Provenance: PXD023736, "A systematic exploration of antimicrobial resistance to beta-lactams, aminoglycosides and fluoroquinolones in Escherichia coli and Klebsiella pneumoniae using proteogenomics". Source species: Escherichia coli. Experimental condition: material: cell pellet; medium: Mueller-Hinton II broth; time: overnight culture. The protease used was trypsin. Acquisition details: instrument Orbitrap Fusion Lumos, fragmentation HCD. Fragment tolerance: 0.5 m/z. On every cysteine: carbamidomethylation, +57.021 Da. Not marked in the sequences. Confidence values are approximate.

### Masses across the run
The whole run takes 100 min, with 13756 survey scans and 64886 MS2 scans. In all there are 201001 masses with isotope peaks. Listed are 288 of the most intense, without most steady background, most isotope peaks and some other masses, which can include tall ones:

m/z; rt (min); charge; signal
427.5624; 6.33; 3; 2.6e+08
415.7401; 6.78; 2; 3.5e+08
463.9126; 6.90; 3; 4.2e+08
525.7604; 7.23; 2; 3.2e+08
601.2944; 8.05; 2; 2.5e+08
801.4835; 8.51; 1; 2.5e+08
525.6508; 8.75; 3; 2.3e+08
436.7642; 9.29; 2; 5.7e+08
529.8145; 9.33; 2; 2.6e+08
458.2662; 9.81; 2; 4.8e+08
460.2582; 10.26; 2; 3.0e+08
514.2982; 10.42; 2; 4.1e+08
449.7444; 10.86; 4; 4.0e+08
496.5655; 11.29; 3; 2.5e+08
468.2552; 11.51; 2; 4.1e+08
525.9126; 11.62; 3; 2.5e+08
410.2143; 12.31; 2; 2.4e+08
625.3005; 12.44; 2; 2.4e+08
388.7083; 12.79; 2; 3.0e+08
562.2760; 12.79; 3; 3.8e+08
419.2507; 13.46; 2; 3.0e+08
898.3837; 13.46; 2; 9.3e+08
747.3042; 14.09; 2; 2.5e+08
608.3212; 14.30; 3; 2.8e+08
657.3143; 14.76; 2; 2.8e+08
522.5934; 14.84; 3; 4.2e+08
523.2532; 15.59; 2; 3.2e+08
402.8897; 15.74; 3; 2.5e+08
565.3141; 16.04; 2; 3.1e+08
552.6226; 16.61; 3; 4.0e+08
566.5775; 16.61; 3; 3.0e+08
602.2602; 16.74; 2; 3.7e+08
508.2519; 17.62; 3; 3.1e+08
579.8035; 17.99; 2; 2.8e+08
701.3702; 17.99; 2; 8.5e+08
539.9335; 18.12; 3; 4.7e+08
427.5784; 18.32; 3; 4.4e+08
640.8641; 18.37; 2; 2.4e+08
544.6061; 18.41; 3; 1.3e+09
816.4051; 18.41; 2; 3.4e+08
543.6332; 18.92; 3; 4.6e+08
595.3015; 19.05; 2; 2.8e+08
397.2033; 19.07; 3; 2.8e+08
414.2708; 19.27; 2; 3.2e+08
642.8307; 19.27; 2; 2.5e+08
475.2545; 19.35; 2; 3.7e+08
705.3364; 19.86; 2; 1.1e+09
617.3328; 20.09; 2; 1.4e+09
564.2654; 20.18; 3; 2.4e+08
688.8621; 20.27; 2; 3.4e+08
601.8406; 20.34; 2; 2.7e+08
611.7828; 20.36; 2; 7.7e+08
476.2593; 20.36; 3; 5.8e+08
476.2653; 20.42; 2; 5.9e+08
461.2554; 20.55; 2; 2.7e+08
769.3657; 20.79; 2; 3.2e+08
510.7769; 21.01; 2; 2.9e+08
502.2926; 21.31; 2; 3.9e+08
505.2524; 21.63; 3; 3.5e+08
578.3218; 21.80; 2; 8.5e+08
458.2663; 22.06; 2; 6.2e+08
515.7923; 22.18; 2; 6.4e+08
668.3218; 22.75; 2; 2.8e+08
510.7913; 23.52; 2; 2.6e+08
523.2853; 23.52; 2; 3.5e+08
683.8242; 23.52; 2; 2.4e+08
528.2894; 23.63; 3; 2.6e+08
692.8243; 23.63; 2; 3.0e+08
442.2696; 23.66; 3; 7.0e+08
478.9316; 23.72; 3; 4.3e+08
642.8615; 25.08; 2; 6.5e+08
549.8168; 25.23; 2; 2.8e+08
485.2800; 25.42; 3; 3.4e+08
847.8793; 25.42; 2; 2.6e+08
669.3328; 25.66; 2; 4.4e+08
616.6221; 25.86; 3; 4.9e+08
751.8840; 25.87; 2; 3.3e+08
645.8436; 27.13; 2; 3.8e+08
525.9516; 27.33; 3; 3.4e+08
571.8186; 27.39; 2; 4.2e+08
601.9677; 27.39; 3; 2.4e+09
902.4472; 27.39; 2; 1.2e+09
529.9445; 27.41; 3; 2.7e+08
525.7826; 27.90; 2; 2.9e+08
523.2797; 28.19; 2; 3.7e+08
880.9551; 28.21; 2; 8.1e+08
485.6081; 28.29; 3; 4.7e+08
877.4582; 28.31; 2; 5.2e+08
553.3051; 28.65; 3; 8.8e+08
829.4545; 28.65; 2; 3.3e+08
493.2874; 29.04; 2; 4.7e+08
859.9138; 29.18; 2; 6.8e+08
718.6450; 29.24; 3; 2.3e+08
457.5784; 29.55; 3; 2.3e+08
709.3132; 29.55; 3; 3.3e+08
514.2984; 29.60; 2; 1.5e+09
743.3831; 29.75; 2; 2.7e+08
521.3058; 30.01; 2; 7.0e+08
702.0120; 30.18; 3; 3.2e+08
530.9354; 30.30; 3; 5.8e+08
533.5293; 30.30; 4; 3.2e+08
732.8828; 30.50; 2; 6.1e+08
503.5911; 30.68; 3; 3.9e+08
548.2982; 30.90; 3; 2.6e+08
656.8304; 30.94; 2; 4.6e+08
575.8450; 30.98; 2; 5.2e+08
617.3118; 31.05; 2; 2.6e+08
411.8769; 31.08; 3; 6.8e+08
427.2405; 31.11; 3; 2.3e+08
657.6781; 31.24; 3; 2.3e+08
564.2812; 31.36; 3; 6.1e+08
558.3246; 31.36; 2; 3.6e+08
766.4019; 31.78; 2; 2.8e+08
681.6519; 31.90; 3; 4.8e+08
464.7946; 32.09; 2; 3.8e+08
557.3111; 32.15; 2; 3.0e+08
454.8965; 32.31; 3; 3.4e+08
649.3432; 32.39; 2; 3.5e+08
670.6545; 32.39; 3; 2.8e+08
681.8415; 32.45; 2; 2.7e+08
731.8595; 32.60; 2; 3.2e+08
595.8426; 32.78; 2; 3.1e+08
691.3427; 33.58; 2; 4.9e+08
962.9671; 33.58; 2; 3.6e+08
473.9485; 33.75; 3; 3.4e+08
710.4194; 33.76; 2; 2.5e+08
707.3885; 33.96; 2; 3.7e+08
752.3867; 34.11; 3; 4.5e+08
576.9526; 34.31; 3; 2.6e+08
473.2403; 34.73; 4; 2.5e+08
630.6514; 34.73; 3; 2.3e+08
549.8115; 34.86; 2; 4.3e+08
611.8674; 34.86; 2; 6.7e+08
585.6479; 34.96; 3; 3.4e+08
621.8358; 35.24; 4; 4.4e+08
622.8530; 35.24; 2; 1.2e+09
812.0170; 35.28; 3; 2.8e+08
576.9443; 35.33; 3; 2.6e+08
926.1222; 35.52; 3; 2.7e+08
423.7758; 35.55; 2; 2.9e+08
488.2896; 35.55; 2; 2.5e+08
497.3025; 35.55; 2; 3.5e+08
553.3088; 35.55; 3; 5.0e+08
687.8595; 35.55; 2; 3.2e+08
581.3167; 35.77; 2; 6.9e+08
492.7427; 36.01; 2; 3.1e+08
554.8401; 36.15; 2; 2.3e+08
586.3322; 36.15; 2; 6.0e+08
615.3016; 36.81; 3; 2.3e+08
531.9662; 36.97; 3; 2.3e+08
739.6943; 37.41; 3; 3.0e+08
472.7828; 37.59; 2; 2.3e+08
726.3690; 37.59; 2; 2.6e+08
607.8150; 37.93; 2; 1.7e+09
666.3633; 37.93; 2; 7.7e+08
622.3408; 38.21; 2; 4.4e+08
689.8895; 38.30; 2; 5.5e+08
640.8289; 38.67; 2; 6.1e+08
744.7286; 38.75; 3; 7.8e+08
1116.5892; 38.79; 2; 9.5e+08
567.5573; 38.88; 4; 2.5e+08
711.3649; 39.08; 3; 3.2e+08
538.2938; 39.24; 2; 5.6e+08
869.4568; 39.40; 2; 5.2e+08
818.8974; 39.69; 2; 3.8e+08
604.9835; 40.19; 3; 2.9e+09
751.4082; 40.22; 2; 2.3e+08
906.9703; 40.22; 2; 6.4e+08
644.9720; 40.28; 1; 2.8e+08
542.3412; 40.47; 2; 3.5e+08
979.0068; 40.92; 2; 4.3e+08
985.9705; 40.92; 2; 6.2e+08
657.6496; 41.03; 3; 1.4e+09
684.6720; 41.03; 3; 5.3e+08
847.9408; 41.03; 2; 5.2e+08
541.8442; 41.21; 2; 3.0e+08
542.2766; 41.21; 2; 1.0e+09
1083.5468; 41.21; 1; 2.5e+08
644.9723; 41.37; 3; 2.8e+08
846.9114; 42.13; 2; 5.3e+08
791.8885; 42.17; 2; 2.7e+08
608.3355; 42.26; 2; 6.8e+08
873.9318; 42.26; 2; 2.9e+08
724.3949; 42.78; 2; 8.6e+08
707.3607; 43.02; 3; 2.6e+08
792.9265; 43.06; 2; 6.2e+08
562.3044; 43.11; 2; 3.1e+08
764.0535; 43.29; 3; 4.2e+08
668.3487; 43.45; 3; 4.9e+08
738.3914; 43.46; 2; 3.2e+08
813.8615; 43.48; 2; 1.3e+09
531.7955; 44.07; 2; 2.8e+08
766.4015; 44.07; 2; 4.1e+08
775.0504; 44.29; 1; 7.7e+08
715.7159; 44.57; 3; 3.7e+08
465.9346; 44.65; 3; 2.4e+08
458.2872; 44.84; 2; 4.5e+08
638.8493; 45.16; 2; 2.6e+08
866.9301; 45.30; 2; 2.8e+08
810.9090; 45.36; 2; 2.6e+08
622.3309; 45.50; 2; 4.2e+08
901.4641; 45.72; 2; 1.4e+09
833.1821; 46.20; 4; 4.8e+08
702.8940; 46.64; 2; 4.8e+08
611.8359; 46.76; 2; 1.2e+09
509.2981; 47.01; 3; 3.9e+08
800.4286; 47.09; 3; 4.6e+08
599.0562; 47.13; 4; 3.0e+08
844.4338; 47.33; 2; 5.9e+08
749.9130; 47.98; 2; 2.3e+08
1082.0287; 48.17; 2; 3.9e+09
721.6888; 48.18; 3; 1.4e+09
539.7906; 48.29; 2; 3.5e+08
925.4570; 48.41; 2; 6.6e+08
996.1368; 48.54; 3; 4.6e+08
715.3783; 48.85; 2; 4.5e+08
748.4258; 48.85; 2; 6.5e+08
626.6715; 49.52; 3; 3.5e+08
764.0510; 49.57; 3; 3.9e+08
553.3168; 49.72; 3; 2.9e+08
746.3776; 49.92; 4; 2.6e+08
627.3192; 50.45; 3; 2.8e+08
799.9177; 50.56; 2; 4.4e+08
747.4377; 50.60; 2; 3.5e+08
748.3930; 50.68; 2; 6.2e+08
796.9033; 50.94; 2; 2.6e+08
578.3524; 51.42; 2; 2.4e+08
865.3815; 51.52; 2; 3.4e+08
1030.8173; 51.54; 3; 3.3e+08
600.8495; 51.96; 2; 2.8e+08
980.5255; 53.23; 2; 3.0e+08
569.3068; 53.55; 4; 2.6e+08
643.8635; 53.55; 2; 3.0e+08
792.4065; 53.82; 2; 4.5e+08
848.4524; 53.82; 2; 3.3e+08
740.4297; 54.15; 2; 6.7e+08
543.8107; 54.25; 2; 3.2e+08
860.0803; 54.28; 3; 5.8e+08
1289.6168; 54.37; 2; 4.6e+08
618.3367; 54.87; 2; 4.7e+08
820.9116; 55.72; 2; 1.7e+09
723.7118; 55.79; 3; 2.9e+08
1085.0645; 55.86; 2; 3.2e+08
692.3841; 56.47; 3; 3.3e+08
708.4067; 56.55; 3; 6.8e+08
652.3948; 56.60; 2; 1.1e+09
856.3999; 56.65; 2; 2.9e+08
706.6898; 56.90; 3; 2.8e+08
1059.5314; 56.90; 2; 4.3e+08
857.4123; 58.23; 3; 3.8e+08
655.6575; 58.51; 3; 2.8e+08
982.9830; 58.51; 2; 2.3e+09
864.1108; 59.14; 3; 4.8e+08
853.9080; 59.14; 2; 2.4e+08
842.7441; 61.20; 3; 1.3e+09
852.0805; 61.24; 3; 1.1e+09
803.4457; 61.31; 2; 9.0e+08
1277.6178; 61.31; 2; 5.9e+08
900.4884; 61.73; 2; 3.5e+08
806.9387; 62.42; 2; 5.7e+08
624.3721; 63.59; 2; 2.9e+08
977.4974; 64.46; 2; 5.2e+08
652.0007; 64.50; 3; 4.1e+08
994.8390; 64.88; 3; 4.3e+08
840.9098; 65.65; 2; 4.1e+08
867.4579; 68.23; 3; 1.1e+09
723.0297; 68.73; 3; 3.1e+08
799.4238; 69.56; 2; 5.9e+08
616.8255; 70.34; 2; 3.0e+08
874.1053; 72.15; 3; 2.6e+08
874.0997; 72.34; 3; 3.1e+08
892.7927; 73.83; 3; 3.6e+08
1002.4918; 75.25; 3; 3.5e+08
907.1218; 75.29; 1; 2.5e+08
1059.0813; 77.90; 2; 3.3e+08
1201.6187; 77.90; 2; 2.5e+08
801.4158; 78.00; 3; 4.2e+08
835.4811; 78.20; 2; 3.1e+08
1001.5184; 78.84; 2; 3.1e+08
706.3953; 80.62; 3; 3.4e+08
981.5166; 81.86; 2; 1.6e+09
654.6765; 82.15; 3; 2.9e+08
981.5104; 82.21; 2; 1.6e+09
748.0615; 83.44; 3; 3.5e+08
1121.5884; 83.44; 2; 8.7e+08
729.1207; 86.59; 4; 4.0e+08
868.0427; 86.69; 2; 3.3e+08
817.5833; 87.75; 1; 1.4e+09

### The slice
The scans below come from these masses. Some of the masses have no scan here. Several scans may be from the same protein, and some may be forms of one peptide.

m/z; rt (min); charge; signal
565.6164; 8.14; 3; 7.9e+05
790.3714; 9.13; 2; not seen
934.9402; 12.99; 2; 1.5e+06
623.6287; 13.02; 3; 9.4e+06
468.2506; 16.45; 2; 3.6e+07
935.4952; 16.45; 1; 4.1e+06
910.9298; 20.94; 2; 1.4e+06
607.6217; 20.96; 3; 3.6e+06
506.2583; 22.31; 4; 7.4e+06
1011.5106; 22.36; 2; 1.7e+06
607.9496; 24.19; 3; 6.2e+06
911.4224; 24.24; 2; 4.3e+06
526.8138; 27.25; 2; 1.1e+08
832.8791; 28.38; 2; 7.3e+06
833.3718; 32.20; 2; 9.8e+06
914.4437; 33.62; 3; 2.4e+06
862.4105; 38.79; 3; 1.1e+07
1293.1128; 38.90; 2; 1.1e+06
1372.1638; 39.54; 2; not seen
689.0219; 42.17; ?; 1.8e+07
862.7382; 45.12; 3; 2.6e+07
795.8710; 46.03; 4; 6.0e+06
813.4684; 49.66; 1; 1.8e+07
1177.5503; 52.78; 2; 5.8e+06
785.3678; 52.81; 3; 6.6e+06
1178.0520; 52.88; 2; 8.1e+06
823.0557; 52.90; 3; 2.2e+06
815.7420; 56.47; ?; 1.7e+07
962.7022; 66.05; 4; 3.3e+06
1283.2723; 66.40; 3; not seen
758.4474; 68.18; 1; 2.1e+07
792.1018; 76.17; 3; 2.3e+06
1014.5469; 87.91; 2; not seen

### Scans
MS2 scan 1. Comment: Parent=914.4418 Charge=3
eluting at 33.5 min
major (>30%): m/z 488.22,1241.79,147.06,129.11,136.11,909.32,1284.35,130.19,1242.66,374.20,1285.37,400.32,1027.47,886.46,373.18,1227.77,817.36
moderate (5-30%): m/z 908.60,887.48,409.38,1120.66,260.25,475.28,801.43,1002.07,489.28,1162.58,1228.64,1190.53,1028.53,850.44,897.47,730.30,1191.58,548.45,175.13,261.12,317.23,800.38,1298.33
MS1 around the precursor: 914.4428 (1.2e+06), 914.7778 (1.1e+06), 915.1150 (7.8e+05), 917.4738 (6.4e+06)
Proposed sequence: RTDDQNSPLYIGNGDRAETYTGGLK
Assignment confidence: 0.99
Fragment ions: 129.11 (a1 or y1-H2O) | 136.11 (Y immonium) | 147.06 (y1) | 260.25 (y2) | 317.23 (y3) | 373.18 (b3) | 374.20 (y4) | 409.38 (b7²⁺) | 475.28 (y5) | 488.22 (b4) | 489.28 (b4 iso1) | 548.45 (y10²⁺) | 730.30 (b6) | 800.38 (b7-NH3) | 817.36 (b7) | 850.44 (y8-H2O) | 908.60 (precursor-H2O³⁺) | 1002.07 (b18²⁺) | 1027.47 (b9) | 1028.53 (b9 iso1) | 1162.58 (a10) | 1190.53 (b10) | 1241.79 (b23²⁺) | 1298.33 (b24²⁺)

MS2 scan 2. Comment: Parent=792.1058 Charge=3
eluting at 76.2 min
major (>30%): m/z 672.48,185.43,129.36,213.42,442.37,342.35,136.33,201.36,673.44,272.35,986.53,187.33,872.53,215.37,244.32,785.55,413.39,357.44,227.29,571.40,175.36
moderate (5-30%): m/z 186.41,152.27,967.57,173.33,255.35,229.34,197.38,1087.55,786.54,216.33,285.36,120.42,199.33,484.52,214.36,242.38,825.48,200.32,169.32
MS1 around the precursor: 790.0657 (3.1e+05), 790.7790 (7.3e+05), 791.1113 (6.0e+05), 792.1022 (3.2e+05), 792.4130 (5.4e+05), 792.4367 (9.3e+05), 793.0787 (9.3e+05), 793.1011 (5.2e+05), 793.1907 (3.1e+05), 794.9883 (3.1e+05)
Proposed sequence: unassigned

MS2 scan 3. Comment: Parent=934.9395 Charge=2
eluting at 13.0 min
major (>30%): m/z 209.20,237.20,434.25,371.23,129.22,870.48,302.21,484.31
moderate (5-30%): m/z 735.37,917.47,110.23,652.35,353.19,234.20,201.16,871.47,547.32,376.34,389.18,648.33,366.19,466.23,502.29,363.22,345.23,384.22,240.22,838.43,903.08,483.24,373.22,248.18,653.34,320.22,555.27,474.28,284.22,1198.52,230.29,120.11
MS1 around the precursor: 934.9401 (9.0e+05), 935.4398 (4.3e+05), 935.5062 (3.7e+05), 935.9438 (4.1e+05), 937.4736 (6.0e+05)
Proposed sequence: HVM(ox)VSTGTSDADFEKTK
Assignment confidence: 0.99
Fragment ions: 120.11 (F immonium) | 129.22 (y1-H2O) | 209.20 (a2) | 230.29 (y2-H2O) | 237.20 (b2) | 248.18 (y2) | 366.19 (b3-H2O) | 376.34 (y3) | 384.22 (b3) | 483.24 (b4) | 652.35 (y5) | 838.43 (y7) | 1198.52 (y11)

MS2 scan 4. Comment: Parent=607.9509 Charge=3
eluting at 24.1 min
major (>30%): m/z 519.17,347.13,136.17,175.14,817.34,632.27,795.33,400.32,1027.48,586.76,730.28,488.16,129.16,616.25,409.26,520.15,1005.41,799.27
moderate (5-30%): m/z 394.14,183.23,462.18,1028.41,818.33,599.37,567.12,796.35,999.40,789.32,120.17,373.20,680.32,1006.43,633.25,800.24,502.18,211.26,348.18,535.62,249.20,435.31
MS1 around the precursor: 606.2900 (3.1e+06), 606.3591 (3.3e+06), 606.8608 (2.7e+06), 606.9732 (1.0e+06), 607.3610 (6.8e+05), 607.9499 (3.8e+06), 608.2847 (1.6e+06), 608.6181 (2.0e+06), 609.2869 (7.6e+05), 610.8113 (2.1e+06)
Against scan 1, this peptide measures about 919.47 Da lighter. The peaks in common include scan 1's b3, b4, b6, b7, b7²⁺ and b9.
Proposed sequence: RTDDQNSPLYIGN(deam)GDR
Assignment confidence: 0.95
Fragment ions: 129.16 (a1) | 136.17 (Y immonium) | 175.14 (y1) | 347.13 (y3) | 373.20 (b3) | 409.26 (b7²⁺) | 462.18 (y4) | 488.16 (b4) | 502.18 (y5-NH3) | 519.17 (y5) | 520.15 (y5 iso1) | 586.76 (b10-H2O²⁺) | 616.25 (b5) | 632.27 (y6) | 633.25 (y6 iso1) | 730.28 (b6) | 789.32 (a7) | 795.33 (y7) | 796.35 (y7 iso1) | 799.27 (b7-H2O) | 800.24 (b7-H2O iso1) | 817.34 (b7) | 818.33 (b7 iso1) | 1005.41 (y9) | 1006.43 (y9 iso1) | 1027.48 (b9) | 1028.41 (b9 iso1)

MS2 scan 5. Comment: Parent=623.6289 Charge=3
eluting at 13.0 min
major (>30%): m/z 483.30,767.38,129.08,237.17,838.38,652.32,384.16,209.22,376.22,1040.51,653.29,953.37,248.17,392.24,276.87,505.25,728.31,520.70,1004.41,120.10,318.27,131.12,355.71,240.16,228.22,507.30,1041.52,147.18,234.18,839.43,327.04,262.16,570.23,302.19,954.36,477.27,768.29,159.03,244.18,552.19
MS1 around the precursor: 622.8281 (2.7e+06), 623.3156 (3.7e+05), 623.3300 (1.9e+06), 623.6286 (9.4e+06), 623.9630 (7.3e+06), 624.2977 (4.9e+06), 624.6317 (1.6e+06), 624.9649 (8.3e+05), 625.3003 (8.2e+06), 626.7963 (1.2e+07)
The same neutral mass as scan 3, at another charge and at about the same time. The peaks in common include scan 3's b2, b3, b4, y2, y3, y5 and y7.
Proposed sequence: HVM(ox)VSTGTSDADFEKTK
Assignment confidence: 0.99
Fragment ions: 120.10 (F immonium) | 129.08 (y1-H2O) | 147.18 (y1) | 237.17 (b2) | 248.17 (y2) | 376.22 (y3) | 384.16 (b3) | 477.27 (y8²⁺) | 483.30 (b4) | 505.25 (y4) | 520.70 (y9²⁺) | 552.19 (b11²⁺ or b5-H2O) | 570.23 (b5) | 652.32 (y5) | 728.31 (b7) | 767.38 (y6) | 768.29 (y6 iso1) | 838.38 (y7) | 839.43 (y7 iso1) | 953.37 (y8) | 954.36 (y8 iso1) | 1040.51 (y9) | 1041.52 (y9 iso1)

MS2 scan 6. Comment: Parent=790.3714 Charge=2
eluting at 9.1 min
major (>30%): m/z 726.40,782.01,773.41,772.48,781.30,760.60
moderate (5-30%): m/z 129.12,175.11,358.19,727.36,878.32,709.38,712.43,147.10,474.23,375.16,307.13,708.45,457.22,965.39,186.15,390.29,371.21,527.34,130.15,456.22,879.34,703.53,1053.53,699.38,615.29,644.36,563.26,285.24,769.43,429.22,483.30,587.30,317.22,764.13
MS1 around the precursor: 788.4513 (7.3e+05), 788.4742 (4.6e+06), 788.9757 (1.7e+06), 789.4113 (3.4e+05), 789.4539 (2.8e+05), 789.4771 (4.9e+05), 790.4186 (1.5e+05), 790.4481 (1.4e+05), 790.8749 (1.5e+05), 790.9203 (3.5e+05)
Proposed sequence: TW(kyn)AREDDSPQGSVK
Assignment confidence: 0.35
Next best: none of these (prob. 0.65)
Fragment ions: 129.12 (y1-H2O) | 147.10 (y1) | 390.29 (y4) | 483.30 (b8²⁺) | 615.29 (y6) | 781.30 (precursor-H2O²⁺) | 878.32 (b7) | 879.34 (b7 iso1) | 965.39 (b8)

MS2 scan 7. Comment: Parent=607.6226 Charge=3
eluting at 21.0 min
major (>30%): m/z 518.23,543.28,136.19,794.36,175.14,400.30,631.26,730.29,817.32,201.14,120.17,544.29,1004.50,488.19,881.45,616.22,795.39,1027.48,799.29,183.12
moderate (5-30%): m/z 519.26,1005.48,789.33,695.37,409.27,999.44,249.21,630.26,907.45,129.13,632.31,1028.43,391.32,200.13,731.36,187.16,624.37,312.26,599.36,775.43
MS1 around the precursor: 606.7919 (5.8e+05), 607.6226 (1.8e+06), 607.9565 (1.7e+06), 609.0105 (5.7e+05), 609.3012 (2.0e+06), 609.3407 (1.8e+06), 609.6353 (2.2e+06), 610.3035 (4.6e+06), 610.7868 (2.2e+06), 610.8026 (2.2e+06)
Relative to scan 4, this peptide measures about 0.98 Da lighter. Recurring here: that scan's b4, b5, b6, b7, b7²⁺, b9 and y1.
Proposed sequence: RTDDQNSPLYIGNGDR
Assignment confidence: 0.99
Fragment ions: 129.13 (a1) | 136.19 (Y immonium) | 175.14 (y1) | 187.16 (b3²⁺) | 409.27 (b7²⁺) | 488.19 (b4) | 518.23 (y5) | 519.26 (y5 iso1) | 616.22 (b5) | 631.26 (y6) | 632.31 (y6 iso1) | 730.29 (b6) | 731.36 (b6 iso1) | 789.33 (a7) | 794.36 (y7) | 795.39 (y7 iso1) | 799.29 (b7-H2O) | 817.32 (b7) | 907.45 (y8) | 1004.50 (y9) | 1005.48 (y9 iso1) | 1027.48 (b9) | 1028.43 (b9 iso1)

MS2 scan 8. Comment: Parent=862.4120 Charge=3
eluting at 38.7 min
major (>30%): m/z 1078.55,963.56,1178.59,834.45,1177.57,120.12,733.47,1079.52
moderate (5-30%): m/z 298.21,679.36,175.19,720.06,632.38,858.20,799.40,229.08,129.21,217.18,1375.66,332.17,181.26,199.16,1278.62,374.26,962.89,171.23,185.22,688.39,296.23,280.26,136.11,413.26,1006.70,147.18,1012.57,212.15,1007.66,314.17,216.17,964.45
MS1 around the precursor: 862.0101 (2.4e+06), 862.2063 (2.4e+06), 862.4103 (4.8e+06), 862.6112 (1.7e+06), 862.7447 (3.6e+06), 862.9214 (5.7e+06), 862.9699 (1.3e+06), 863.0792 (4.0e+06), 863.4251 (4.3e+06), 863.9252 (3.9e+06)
Relative to scan 1, this peptide measures about 156.09 Da lighter. Shared peaks include scan 1's y1 and y4. Shifted by that mass: scan 1's b3 to 217.18 (b2 here), b4 to 332.17 (b3 here).
Proposed sequence: TDDQNSPLYIGNGDRAETYTGGLK
Assignment confidence: 0.90
Fragment ions: 129.21 (y1-H2O) | 136.11 (Y immonium) | 147.18 (y1) | 199.16 (b2-H2O) | 217.18 (b2) | 314.17 (b3-H2O) | 332.17 (b3) | 374.26 (y4) | 679.36 (b13-H2O²⁺) | 688.39 (b13²⁺) | 720.06 (y14²⁺) | 858.20 (y16²⁺) | 962.89 (y18²⁺) | 1006.70 (y19²⁺) | 1078.55 (y10-NH3) | 1079.52 (y10-NH3 iso1) | 1375.66 (b13)

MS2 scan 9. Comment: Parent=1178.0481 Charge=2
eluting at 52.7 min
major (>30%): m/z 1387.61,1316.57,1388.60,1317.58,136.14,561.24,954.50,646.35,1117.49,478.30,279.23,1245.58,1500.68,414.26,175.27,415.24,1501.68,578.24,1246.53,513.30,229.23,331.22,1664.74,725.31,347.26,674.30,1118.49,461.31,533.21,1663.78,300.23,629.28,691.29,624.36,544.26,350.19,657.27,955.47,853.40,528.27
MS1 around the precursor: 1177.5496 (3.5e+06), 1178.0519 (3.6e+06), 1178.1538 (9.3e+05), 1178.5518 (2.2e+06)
Proposed sequence: YDANNIYLAAQ(deam)YTQTYNATR
Assignment confidence: 0.65
Next best: YDANNIYLAAQYTQTYNATR via the M+1 peak (prob. 0.25)
Fragment ions (top candidate): 175.27 (y1) | 347.26 (y3) | 350.19 (b3) | 461.31 (y4) | 561.24 (b5-NH3) | 578.24 (b5) | 624.36 (y5) | 674.30 (b6-NH3) | 691.29 (b6) | 725.31 (y6) | 853.40 (y7) | 954.50 (y8) | 955.47 (y8 iso1) | 1117.49 (y9) | 1118.49 (y9 iso1) | 1246.53 (y10) | 1317.58 (y11) | 1388.60 (y12) | 1501.68 (y13) | 1664.74 (y14)

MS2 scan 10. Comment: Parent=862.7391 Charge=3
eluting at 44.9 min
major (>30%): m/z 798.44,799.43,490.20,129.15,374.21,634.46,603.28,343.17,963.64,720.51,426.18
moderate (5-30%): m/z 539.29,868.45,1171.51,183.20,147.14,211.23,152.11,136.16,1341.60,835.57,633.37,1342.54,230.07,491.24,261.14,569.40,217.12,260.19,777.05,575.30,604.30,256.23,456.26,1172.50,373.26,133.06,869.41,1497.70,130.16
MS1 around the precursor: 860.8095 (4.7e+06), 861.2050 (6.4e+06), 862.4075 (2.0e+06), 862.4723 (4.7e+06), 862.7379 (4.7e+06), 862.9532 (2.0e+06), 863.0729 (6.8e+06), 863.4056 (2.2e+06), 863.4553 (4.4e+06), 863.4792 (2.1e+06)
Relative to scan 8, the neutral mass is about 0.98 Da heavier. Recurring here: scan 8's b2, y1, y4 and y14²⁺.
Proposed sequence: TDDQNSPLYIGN(deam)GDRAETYTGGLK
Assignment confidence: 0.80
Next best: none of these (prob. 0.20)
Fragment ions: 129.15 (y1-H2O) | 136.16 (Y immonium) | 147.14 (y1) | 217.12 (b2) | 260.19 (y2) | 374.21 (y4) | 634.46 (y12²⁺) | 720.51 (y14²⁺) | 777.05 (y15²⁺) | 868.45 (y8) | 869.41 (y8 iso1) | 963.64 (y18²⁺)

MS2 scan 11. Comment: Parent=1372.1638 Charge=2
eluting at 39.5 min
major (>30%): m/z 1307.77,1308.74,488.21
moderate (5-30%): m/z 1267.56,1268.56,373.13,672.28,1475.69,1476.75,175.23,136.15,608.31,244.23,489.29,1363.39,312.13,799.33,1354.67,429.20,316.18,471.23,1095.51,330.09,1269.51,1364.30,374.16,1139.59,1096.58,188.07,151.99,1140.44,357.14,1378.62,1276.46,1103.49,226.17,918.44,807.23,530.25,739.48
Proposed sequence: RTDDQNSPLYIGN(deam)GDRAETYTGGLK via the M+1 peak
Assignment confidence: 0.80
Next best: RTDDQNSPLYIGNGDRAETYTGGLK via the M+2 peak (prob. 0.10)
Either deamidation, or the instrument picked a heavier isotope.
Fragment ions (top candidate): 136.15 (Y immonium) | 357.14 (y4-NH3) | 373.13 (b3) | 374.16 (y4) | 471.23 (b4-NH3) | 488.21 (b4) | 489.29 (b4 iso1) | 739.48 (y7) | 799.33 (b7-H2O) | 1095.51 (y10) | 1096.58 (y10 iso1) | 1267.56 (y12) | 1268.56 (y12 iso1) | 1363.39 (precursor-NH3²⁺) | 1475.69 (b13) | 1476.75 (b13 iso1)

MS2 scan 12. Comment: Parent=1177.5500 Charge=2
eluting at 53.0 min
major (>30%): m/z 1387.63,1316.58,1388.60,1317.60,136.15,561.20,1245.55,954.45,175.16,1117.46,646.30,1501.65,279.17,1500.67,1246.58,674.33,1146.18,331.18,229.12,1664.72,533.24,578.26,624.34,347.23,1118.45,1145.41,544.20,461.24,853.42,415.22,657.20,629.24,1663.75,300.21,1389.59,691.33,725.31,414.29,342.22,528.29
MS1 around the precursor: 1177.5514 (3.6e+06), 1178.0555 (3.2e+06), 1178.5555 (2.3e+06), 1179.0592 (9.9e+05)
Proposed sequence: YDANNIYLAAQYTQTYNATR
Assignment confidence: 0.99
Fragment ions: 175.16 (y1) | 279.17 (b2) | 347.23 (y3) | 461.24 (y4) | 561.20 (b5-NH3) | 578.26 (b5) | 624.34 (y5) | 674.33 (b6-NH3) | 691.33 (b6) | 725.31 (y6) | 853.42 (y7) | 954.45 (y8) | 1117.46 (y9) | 1118.45 (y9 iso1) | 1245.55 (y10) | 1246.58 (y10 iso1) | 1316.58 (y11) | 1317.60 (y11 iso1) | 1387.63 (y12) | 1388.60 (y12 iso1) | 1500.67 (y13) | 1501.65 (b13) | 1663.75 (y14) | 1664.72 (y14 iso1)

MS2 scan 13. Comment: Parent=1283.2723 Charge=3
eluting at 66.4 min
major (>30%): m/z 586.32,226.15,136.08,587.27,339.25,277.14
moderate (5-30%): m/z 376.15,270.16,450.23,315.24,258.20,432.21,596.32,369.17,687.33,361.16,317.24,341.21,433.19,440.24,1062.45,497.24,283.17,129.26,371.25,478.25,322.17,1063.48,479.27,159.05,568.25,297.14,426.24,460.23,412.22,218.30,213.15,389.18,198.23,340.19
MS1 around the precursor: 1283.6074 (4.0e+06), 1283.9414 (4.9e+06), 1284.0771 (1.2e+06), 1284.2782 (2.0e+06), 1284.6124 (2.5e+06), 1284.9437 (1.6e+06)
Proposed sequence: TGVGYPQLSAVIECADAAHGLGGM(ox)IVSDGGCTTPGDVAK
Assignment confidence: 0.90
Fragment ions: 136.08 (Y immonium) | 159.05 (b2) | 218.30 (y2) | 258.20 (b3) | 297.14 (b4-H2O) | 315.24 (b4) | 317.24 (y3) | 432.21 (y4) | 450.23 (a5) | 460.23 (b5-H2O) | 478.25 (b5) | 568.25 (y6-H2O) | 586.32 (y6) | 587.27 (y6 iso1) | 687.33 (y7) | 1062.45 (y11) | 1063.48 (y11 iso1)

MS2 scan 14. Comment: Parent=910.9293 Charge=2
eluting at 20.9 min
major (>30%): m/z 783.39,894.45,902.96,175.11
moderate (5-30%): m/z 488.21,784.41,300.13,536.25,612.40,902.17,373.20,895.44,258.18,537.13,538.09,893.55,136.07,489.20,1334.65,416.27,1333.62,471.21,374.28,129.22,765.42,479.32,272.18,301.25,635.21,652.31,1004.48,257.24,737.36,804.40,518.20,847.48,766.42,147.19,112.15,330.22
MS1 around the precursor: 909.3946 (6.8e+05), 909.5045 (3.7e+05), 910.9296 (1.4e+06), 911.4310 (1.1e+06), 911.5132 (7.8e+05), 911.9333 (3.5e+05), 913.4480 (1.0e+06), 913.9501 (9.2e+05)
Same neutral mass as scan 7, at another charge and at about the same time. Shared peaks include that scan's b4, y1, y5 and y9.
Proposed sequence: RTDDQNSPLYIGNGDR
Assignment confidence: 0.99
Fragment ions: 129.22 (a1) | 136.07 (Y immonium) | 175.11 (y1) | 258.18 (b2) | 272.18 (y2-H2O) | 330.22 (y3-NH3) | 373.20 (b3) | 471.21 (b4-NH3) | 488.21 (b4) | 489.20 (b4 iso1) | 518.20 (y5) | 652.31 (b11²⁺) | 902.17 (precursor-H2O²⁺) | 1004.48 (y9) | 1333.62 (y12) | 1334.65 (y12 iso1)

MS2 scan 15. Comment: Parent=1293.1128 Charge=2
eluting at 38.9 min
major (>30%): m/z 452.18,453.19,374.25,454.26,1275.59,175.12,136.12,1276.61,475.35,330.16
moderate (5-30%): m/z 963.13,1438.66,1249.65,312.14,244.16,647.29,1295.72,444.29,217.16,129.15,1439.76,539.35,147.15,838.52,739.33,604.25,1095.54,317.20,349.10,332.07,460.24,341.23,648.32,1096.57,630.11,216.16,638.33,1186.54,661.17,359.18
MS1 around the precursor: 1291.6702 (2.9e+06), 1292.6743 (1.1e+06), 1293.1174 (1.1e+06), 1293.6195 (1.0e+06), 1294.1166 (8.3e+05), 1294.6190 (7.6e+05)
Same neutral mass as scan 8, in a different charge state and at about the same time. The peaks in common include scan 8's b2, b3, y1, y4 and y18²⁺.
Proposed sequence: TDDQNSPLYIGNGDRAETYTGGLK
Assignment confidence: 0.99
Fragment ions: 129.15 (y1-H2O) | 136.12 (Y immonium) | 147.15 (y1) | 217.16 (b2) | 317.20 (y3) | 332.07 (b3) | 374.25 (y4) | 460.24 (b4) | 475.35 (y5) | 638.33 (y6) | 661.17 (b6) | 739.33 (y7) | 963.13 (y18²⁺) | 1095.54 (y10) | 1096.57 (y10 iso1) | 1186.54 (b11-H2O) | 1249.65 (y12-H2O) | 1438.66 (y14) | 1439.76 (y14 iso1)

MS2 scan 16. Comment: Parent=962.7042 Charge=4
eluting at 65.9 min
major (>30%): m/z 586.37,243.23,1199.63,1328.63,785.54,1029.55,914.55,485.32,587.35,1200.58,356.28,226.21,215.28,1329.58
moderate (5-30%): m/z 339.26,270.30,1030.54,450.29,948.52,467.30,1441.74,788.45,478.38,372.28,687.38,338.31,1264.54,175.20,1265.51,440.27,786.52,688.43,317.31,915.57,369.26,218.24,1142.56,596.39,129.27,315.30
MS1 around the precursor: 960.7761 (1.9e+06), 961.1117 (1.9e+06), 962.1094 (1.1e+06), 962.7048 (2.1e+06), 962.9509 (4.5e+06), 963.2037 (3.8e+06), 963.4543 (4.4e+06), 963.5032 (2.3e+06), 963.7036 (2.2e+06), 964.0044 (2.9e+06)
Same neutral mass as scan 13, at another charge and at about the same time. Shared peaks include scan 13's b4, b5, y2, y3, y6 and y7.
Proposed sequence: TGVGYPQLSAVIECADAAHGLGGM(ox)IVSDGGCTTPGDVAK
Assignment confidence: 0.60
Next best: none of these (prob. 0.40)
Fragment ions: 218.24 (y2) | 315.30 (b4) | 317.31 (y3) | 450.29 (a5) | 478.38 (b5) | 586.37 (y6) | 587.35 (y6 iso1) | 687.38 (y7) | 788.45 (y8) | 948.52 (y9) | 1142.56 (y24-H2O²⁺) | 1264.54 (y13) | 1265.51 (y13 iso1) | 1441.74 (b30-H2O²⁺)

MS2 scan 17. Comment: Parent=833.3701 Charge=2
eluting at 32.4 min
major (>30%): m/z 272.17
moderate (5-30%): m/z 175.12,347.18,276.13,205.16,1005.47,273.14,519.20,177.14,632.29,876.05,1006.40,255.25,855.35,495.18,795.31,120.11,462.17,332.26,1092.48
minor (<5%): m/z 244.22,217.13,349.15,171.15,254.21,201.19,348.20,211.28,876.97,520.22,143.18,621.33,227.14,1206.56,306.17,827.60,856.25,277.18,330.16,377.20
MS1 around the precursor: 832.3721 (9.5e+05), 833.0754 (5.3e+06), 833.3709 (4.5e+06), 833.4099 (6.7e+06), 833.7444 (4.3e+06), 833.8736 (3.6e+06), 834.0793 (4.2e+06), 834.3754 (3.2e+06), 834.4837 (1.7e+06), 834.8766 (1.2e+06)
Relative to scan 4, the neutral mass is about 156.11 Da lighter. Recurring here: that scan's y1, y3, y4, y5, y6, y7 and y9. Moved by the same mass: that scan's b3 to 217.13 (b2 here).
Proposed sequence: TDDQNSPLYIGN(deam)GDR
Assignment confidence: 0.98
Fragment ions: 175.12 (y1) | 217.13 (b2) | 272.17 (y2-H2O) | 330.16 (y3-NH3) | 347.18 (y3) | 462.17 (y4) | 519.20 (y5) | 520.22 (y5 iso1) | 632.29 (y6) | 795.31 (y7) | 1005.47 (y9) | 1092.48 (y10) | 1206.56 (y11)

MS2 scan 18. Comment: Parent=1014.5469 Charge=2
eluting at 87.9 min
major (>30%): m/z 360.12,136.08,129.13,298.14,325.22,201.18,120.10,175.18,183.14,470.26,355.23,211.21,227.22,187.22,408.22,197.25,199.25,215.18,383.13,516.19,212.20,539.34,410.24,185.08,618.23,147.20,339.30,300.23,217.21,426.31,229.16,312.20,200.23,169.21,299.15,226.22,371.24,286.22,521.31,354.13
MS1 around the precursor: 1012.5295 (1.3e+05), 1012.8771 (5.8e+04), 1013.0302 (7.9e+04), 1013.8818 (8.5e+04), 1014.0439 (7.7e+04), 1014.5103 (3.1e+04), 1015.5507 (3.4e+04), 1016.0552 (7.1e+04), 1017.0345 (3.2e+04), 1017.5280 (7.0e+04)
Proposed sequence: no reliable match

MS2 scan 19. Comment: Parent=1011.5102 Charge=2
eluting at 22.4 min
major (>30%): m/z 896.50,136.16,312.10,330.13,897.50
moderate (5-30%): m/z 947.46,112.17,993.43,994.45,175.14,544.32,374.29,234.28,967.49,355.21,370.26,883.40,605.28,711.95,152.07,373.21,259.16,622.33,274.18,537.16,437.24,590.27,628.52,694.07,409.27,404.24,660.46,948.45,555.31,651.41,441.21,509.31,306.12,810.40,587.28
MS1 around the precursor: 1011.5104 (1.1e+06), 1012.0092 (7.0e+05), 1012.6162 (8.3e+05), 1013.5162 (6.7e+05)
Proposed sequence: VSLHM(ox)HQGSPTQIADAVSK
Assignment confidence: 0.90
Fragment ions: 234.28 (y2) | 404.24 (y4) | 409.27 (a4) | 437.24 (b4) | 587.28 (y12²⁺ or b11-H2O²⁺) | 590.27 (y6) | 651.41 (y13²⁺ or b12-H2O²⁺) | 660.46 (b12²⁺) | 993.43 (b9)

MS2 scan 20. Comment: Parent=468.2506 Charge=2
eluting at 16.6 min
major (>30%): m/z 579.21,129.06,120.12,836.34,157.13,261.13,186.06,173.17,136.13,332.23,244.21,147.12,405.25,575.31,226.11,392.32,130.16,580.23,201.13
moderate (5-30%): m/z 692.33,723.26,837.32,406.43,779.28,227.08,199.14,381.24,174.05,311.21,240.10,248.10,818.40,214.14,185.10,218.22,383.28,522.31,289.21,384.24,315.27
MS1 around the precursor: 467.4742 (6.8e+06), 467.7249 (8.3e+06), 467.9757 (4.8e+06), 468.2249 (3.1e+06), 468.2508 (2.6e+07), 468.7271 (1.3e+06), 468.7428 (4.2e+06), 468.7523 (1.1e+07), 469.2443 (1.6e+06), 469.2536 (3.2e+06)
Proposed sequence: VGSLGW(kyn)ANK
Assignment confidence: 0.90
Fragment ions: 129.06 (a2) | 147.12 (y1) | 157.13 (b2) | 226.11 (b3-H2O) | 244.21 (b3) | 261.13 (y2) | 315.27 (y3-NH3) | 332.23 (y3) | 522.31 (y4) | 579.21 (y5) | 580.23 (y5 iso1) | 692.33 (y6) | 779.28 (y7) | 818.40 (y8-H2O) | 836.34 (y8) | 837.32 (y8 iso1)

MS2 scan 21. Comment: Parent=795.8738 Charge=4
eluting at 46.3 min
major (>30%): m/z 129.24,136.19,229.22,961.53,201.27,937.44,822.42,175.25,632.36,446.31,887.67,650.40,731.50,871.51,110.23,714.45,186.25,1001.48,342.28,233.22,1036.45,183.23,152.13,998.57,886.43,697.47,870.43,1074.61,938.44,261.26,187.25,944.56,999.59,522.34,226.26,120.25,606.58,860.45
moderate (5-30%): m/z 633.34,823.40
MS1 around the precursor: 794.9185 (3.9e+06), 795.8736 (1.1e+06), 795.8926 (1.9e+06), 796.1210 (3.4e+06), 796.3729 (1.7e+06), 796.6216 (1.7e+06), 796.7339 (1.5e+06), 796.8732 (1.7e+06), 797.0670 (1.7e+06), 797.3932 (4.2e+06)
Proposed sequence: LDLYGKVDGLHYFSDNKDVDGDQTYM(ox)R
Assignment confidence: 0.90
Fragment ions: 110.23 (H immonium) | 120.25 (F immonium) | 136.19 (Y immonium) | 175.25 (y1) | 201.27 (a2) | 229.22 (b2) | 342.28 (b3) | 606.58 (b11²⁺) | 714.45 (y5) | 886.43 (y7) | 961.53 (b9) | 1001.48 (y8) | 1074.61 (b10)

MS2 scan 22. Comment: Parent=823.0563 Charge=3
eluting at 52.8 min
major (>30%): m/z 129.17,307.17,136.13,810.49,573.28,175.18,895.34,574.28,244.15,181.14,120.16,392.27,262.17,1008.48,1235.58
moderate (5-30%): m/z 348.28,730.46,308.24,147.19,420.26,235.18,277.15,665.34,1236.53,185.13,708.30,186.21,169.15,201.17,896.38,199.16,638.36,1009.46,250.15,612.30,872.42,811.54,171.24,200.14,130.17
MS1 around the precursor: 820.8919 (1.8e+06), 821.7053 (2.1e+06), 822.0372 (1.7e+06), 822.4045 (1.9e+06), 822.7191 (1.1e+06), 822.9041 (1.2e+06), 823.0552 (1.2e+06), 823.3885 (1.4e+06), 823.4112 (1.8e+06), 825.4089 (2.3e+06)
Proposed sequence: NM(ox)STYVDYKIN(deam)LLDDNQFTR
Assignment confidence: 0.60
Next best: NM(ox)STYVDYKINLLDDNQFTR via the M+1 peak (prob. 0.15); none of these (prob. 0.25)
Either deamidation, or the instrument picked a heavier isotope.
Fragment ions (top candidate): 120.16 (F immonium) | 136.13 (Y immonium) | 175.18 (y1) | 244.15 (b2-H2O) | 262.17 (b2) | 307.17 (b5²⁺) | 665.34 (y5) | 730.46 (b12²⁺ or y12-H2O²⁺) | 895.34 (y7) | 896.38 (y7 iso1) | 1008.48 (y8)

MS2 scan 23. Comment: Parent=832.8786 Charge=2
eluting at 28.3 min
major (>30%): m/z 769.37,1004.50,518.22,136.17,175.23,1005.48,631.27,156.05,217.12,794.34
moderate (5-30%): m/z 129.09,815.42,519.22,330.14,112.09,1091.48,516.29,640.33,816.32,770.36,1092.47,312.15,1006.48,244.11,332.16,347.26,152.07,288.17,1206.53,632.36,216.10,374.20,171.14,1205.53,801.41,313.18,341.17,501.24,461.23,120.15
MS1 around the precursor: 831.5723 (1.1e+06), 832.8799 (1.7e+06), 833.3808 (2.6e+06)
Compared with scan 17, the neutral mass is about 0.98 Da lighter. Shared peaks include that scan's b2, y1 and y3.
Proposed sequence: TDDQNSPLYIGNGDR
Assignment confidence: 0.99
Fragment ions: 136.17 (Y immonium) | 175.23 (y1) | 217.12 (b2) | 330.14 (y3-NH3) | 332.16 (b3) | 347.26 (y3) | 461.23 (y4) | 501.24 (y5-NH3) | 518.22 (y5) | 519.22 (y5 iso1) | 631.27 (y6) | 632.36 (y6 iso1) | 794.34 (y7) | 1004.50 (y9) | 1005.48 (y9 iso1) | 1091.48 (y10) | 1205.53 (y11)

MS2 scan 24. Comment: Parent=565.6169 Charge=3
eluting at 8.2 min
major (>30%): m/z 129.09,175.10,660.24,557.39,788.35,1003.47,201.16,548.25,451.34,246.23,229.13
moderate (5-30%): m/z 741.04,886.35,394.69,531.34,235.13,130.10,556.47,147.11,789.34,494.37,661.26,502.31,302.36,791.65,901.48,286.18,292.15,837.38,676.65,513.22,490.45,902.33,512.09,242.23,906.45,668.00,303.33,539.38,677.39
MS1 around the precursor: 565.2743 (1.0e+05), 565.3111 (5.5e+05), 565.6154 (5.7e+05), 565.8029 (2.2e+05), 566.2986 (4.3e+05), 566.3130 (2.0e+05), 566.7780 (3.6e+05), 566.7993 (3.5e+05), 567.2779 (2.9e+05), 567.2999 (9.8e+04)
Proposed sequence: AEAFEESVRMLDAVK
Assignment confidence: 0.85
Next best: none of these (prob. 0.15)
Fragment ions: 129.09 (y1-H2O) | 147.11 (y1) | 201.16 (b2) | 229.13 (y2-NH3) | 246.23 (y2) | 548.25 (b5) | 677.39 (b6)

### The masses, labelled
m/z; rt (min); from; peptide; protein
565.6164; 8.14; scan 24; AEAFEESVRMLDAVK; -
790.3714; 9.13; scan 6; TW(kyn)AREDDSPQGSVK (only a guess); mdoH, if the peptide is right
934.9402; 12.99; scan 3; HVM(ox)VSTGTSDADFEKTK; guaC
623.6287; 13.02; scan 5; HVM(ox)VSTGTSDADFEKTK; guaC
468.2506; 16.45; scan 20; VGSLGW(kyn)ANK; ompC
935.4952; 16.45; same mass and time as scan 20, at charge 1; VGSLGW(kyn)ANK; ompC
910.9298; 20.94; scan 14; RTDDQNSPLYIGNGDR; ompC
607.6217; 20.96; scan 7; RTDDQNSPLYIGNGDR; ompC
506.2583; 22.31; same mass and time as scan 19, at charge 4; VSLHM(ox)HQGSPTQIADAVSK; cysB
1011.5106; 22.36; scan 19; VSLHM(ox)HQGSPTQIADAVSK; cysB
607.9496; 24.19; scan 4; RTDDQNSPLYIGN(deam)GDR; ompC
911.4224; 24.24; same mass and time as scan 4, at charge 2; RTDDQNSPLYIGN(deam)GDR; ompC
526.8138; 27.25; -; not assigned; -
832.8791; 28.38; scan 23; TDDQNSPLYIGNGDR; ompC
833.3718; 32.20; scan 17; TDDQNSPLYIGN(deam)GDR; ompC
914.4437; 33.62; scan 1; RTDDQNSPLYIGNGDRAETYTGGLK; ompC
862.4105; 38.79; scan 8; TDDQNSPLYIGNGDRAETYTGGLK; ompC
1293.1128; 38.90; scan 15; TDDQNSPLYIGNGDRAETYTGGLK; ompC
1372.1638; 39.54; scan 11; RTDDQNSPLYIGN(deam)GDRAETYTGGLK via the M+1 peak (uncertain); ompC
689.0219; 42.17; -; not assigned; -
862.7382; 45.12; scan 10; TDDQNSPLYIGN(deam)GDRAETYTGGLK (uncertain); ompC, if the peptide is right
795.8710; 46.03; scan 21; LDLYGKVDGLHYFSDNKDVDGDQTYM(ox)R; a variant or close relative of ompC
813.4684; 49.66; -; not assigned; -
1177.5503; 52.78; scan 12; YDANNIYLAAQYTQTYNATR; ompC
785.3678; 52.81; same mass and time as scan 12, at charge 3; YDANNIYLAAQYTQTYNATR; ompC
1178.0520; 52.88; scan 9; YDANNIYLAAQ(deam)YTQTYNATR (modification uncertain); ompC
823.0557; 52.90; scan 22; NM(ox)STYVDYKIN(deam)LLDDNQFTR (uncertain); ompC, if the peptide is right
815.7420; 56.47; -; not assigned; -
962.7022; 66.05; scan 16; TGVGYPQLSAVIECADAAHGLGGM(ox)IVSDGGCTTPGDVAK (uncertain); guaC, if the peptide is right
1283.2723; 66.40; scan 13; TGVGYPQLSAVIECADAAHGLGGM(ox)IVSDGGCTTPGDVAK; guaC
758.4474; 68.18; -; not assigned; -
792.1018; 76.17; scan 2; not assigned; -
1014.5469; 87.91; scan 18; not assigned; -

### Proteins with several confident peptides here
- Scans 1, 4, 7, 8, 9, 11, 12, 14, 15, 17, 20, 21 and 23: 7 peptides of Outer membrane porin C (ompC, Q8XE41) or of its close relatives. Scans 10 and 22 may belong here too.
- Scans 3, 5 and 13: 2 peptides of GMP reductase (guaC, P60560). These scans cover residues 98-114 and 192-230 of its 347 residues. Scan 16 may belong here too.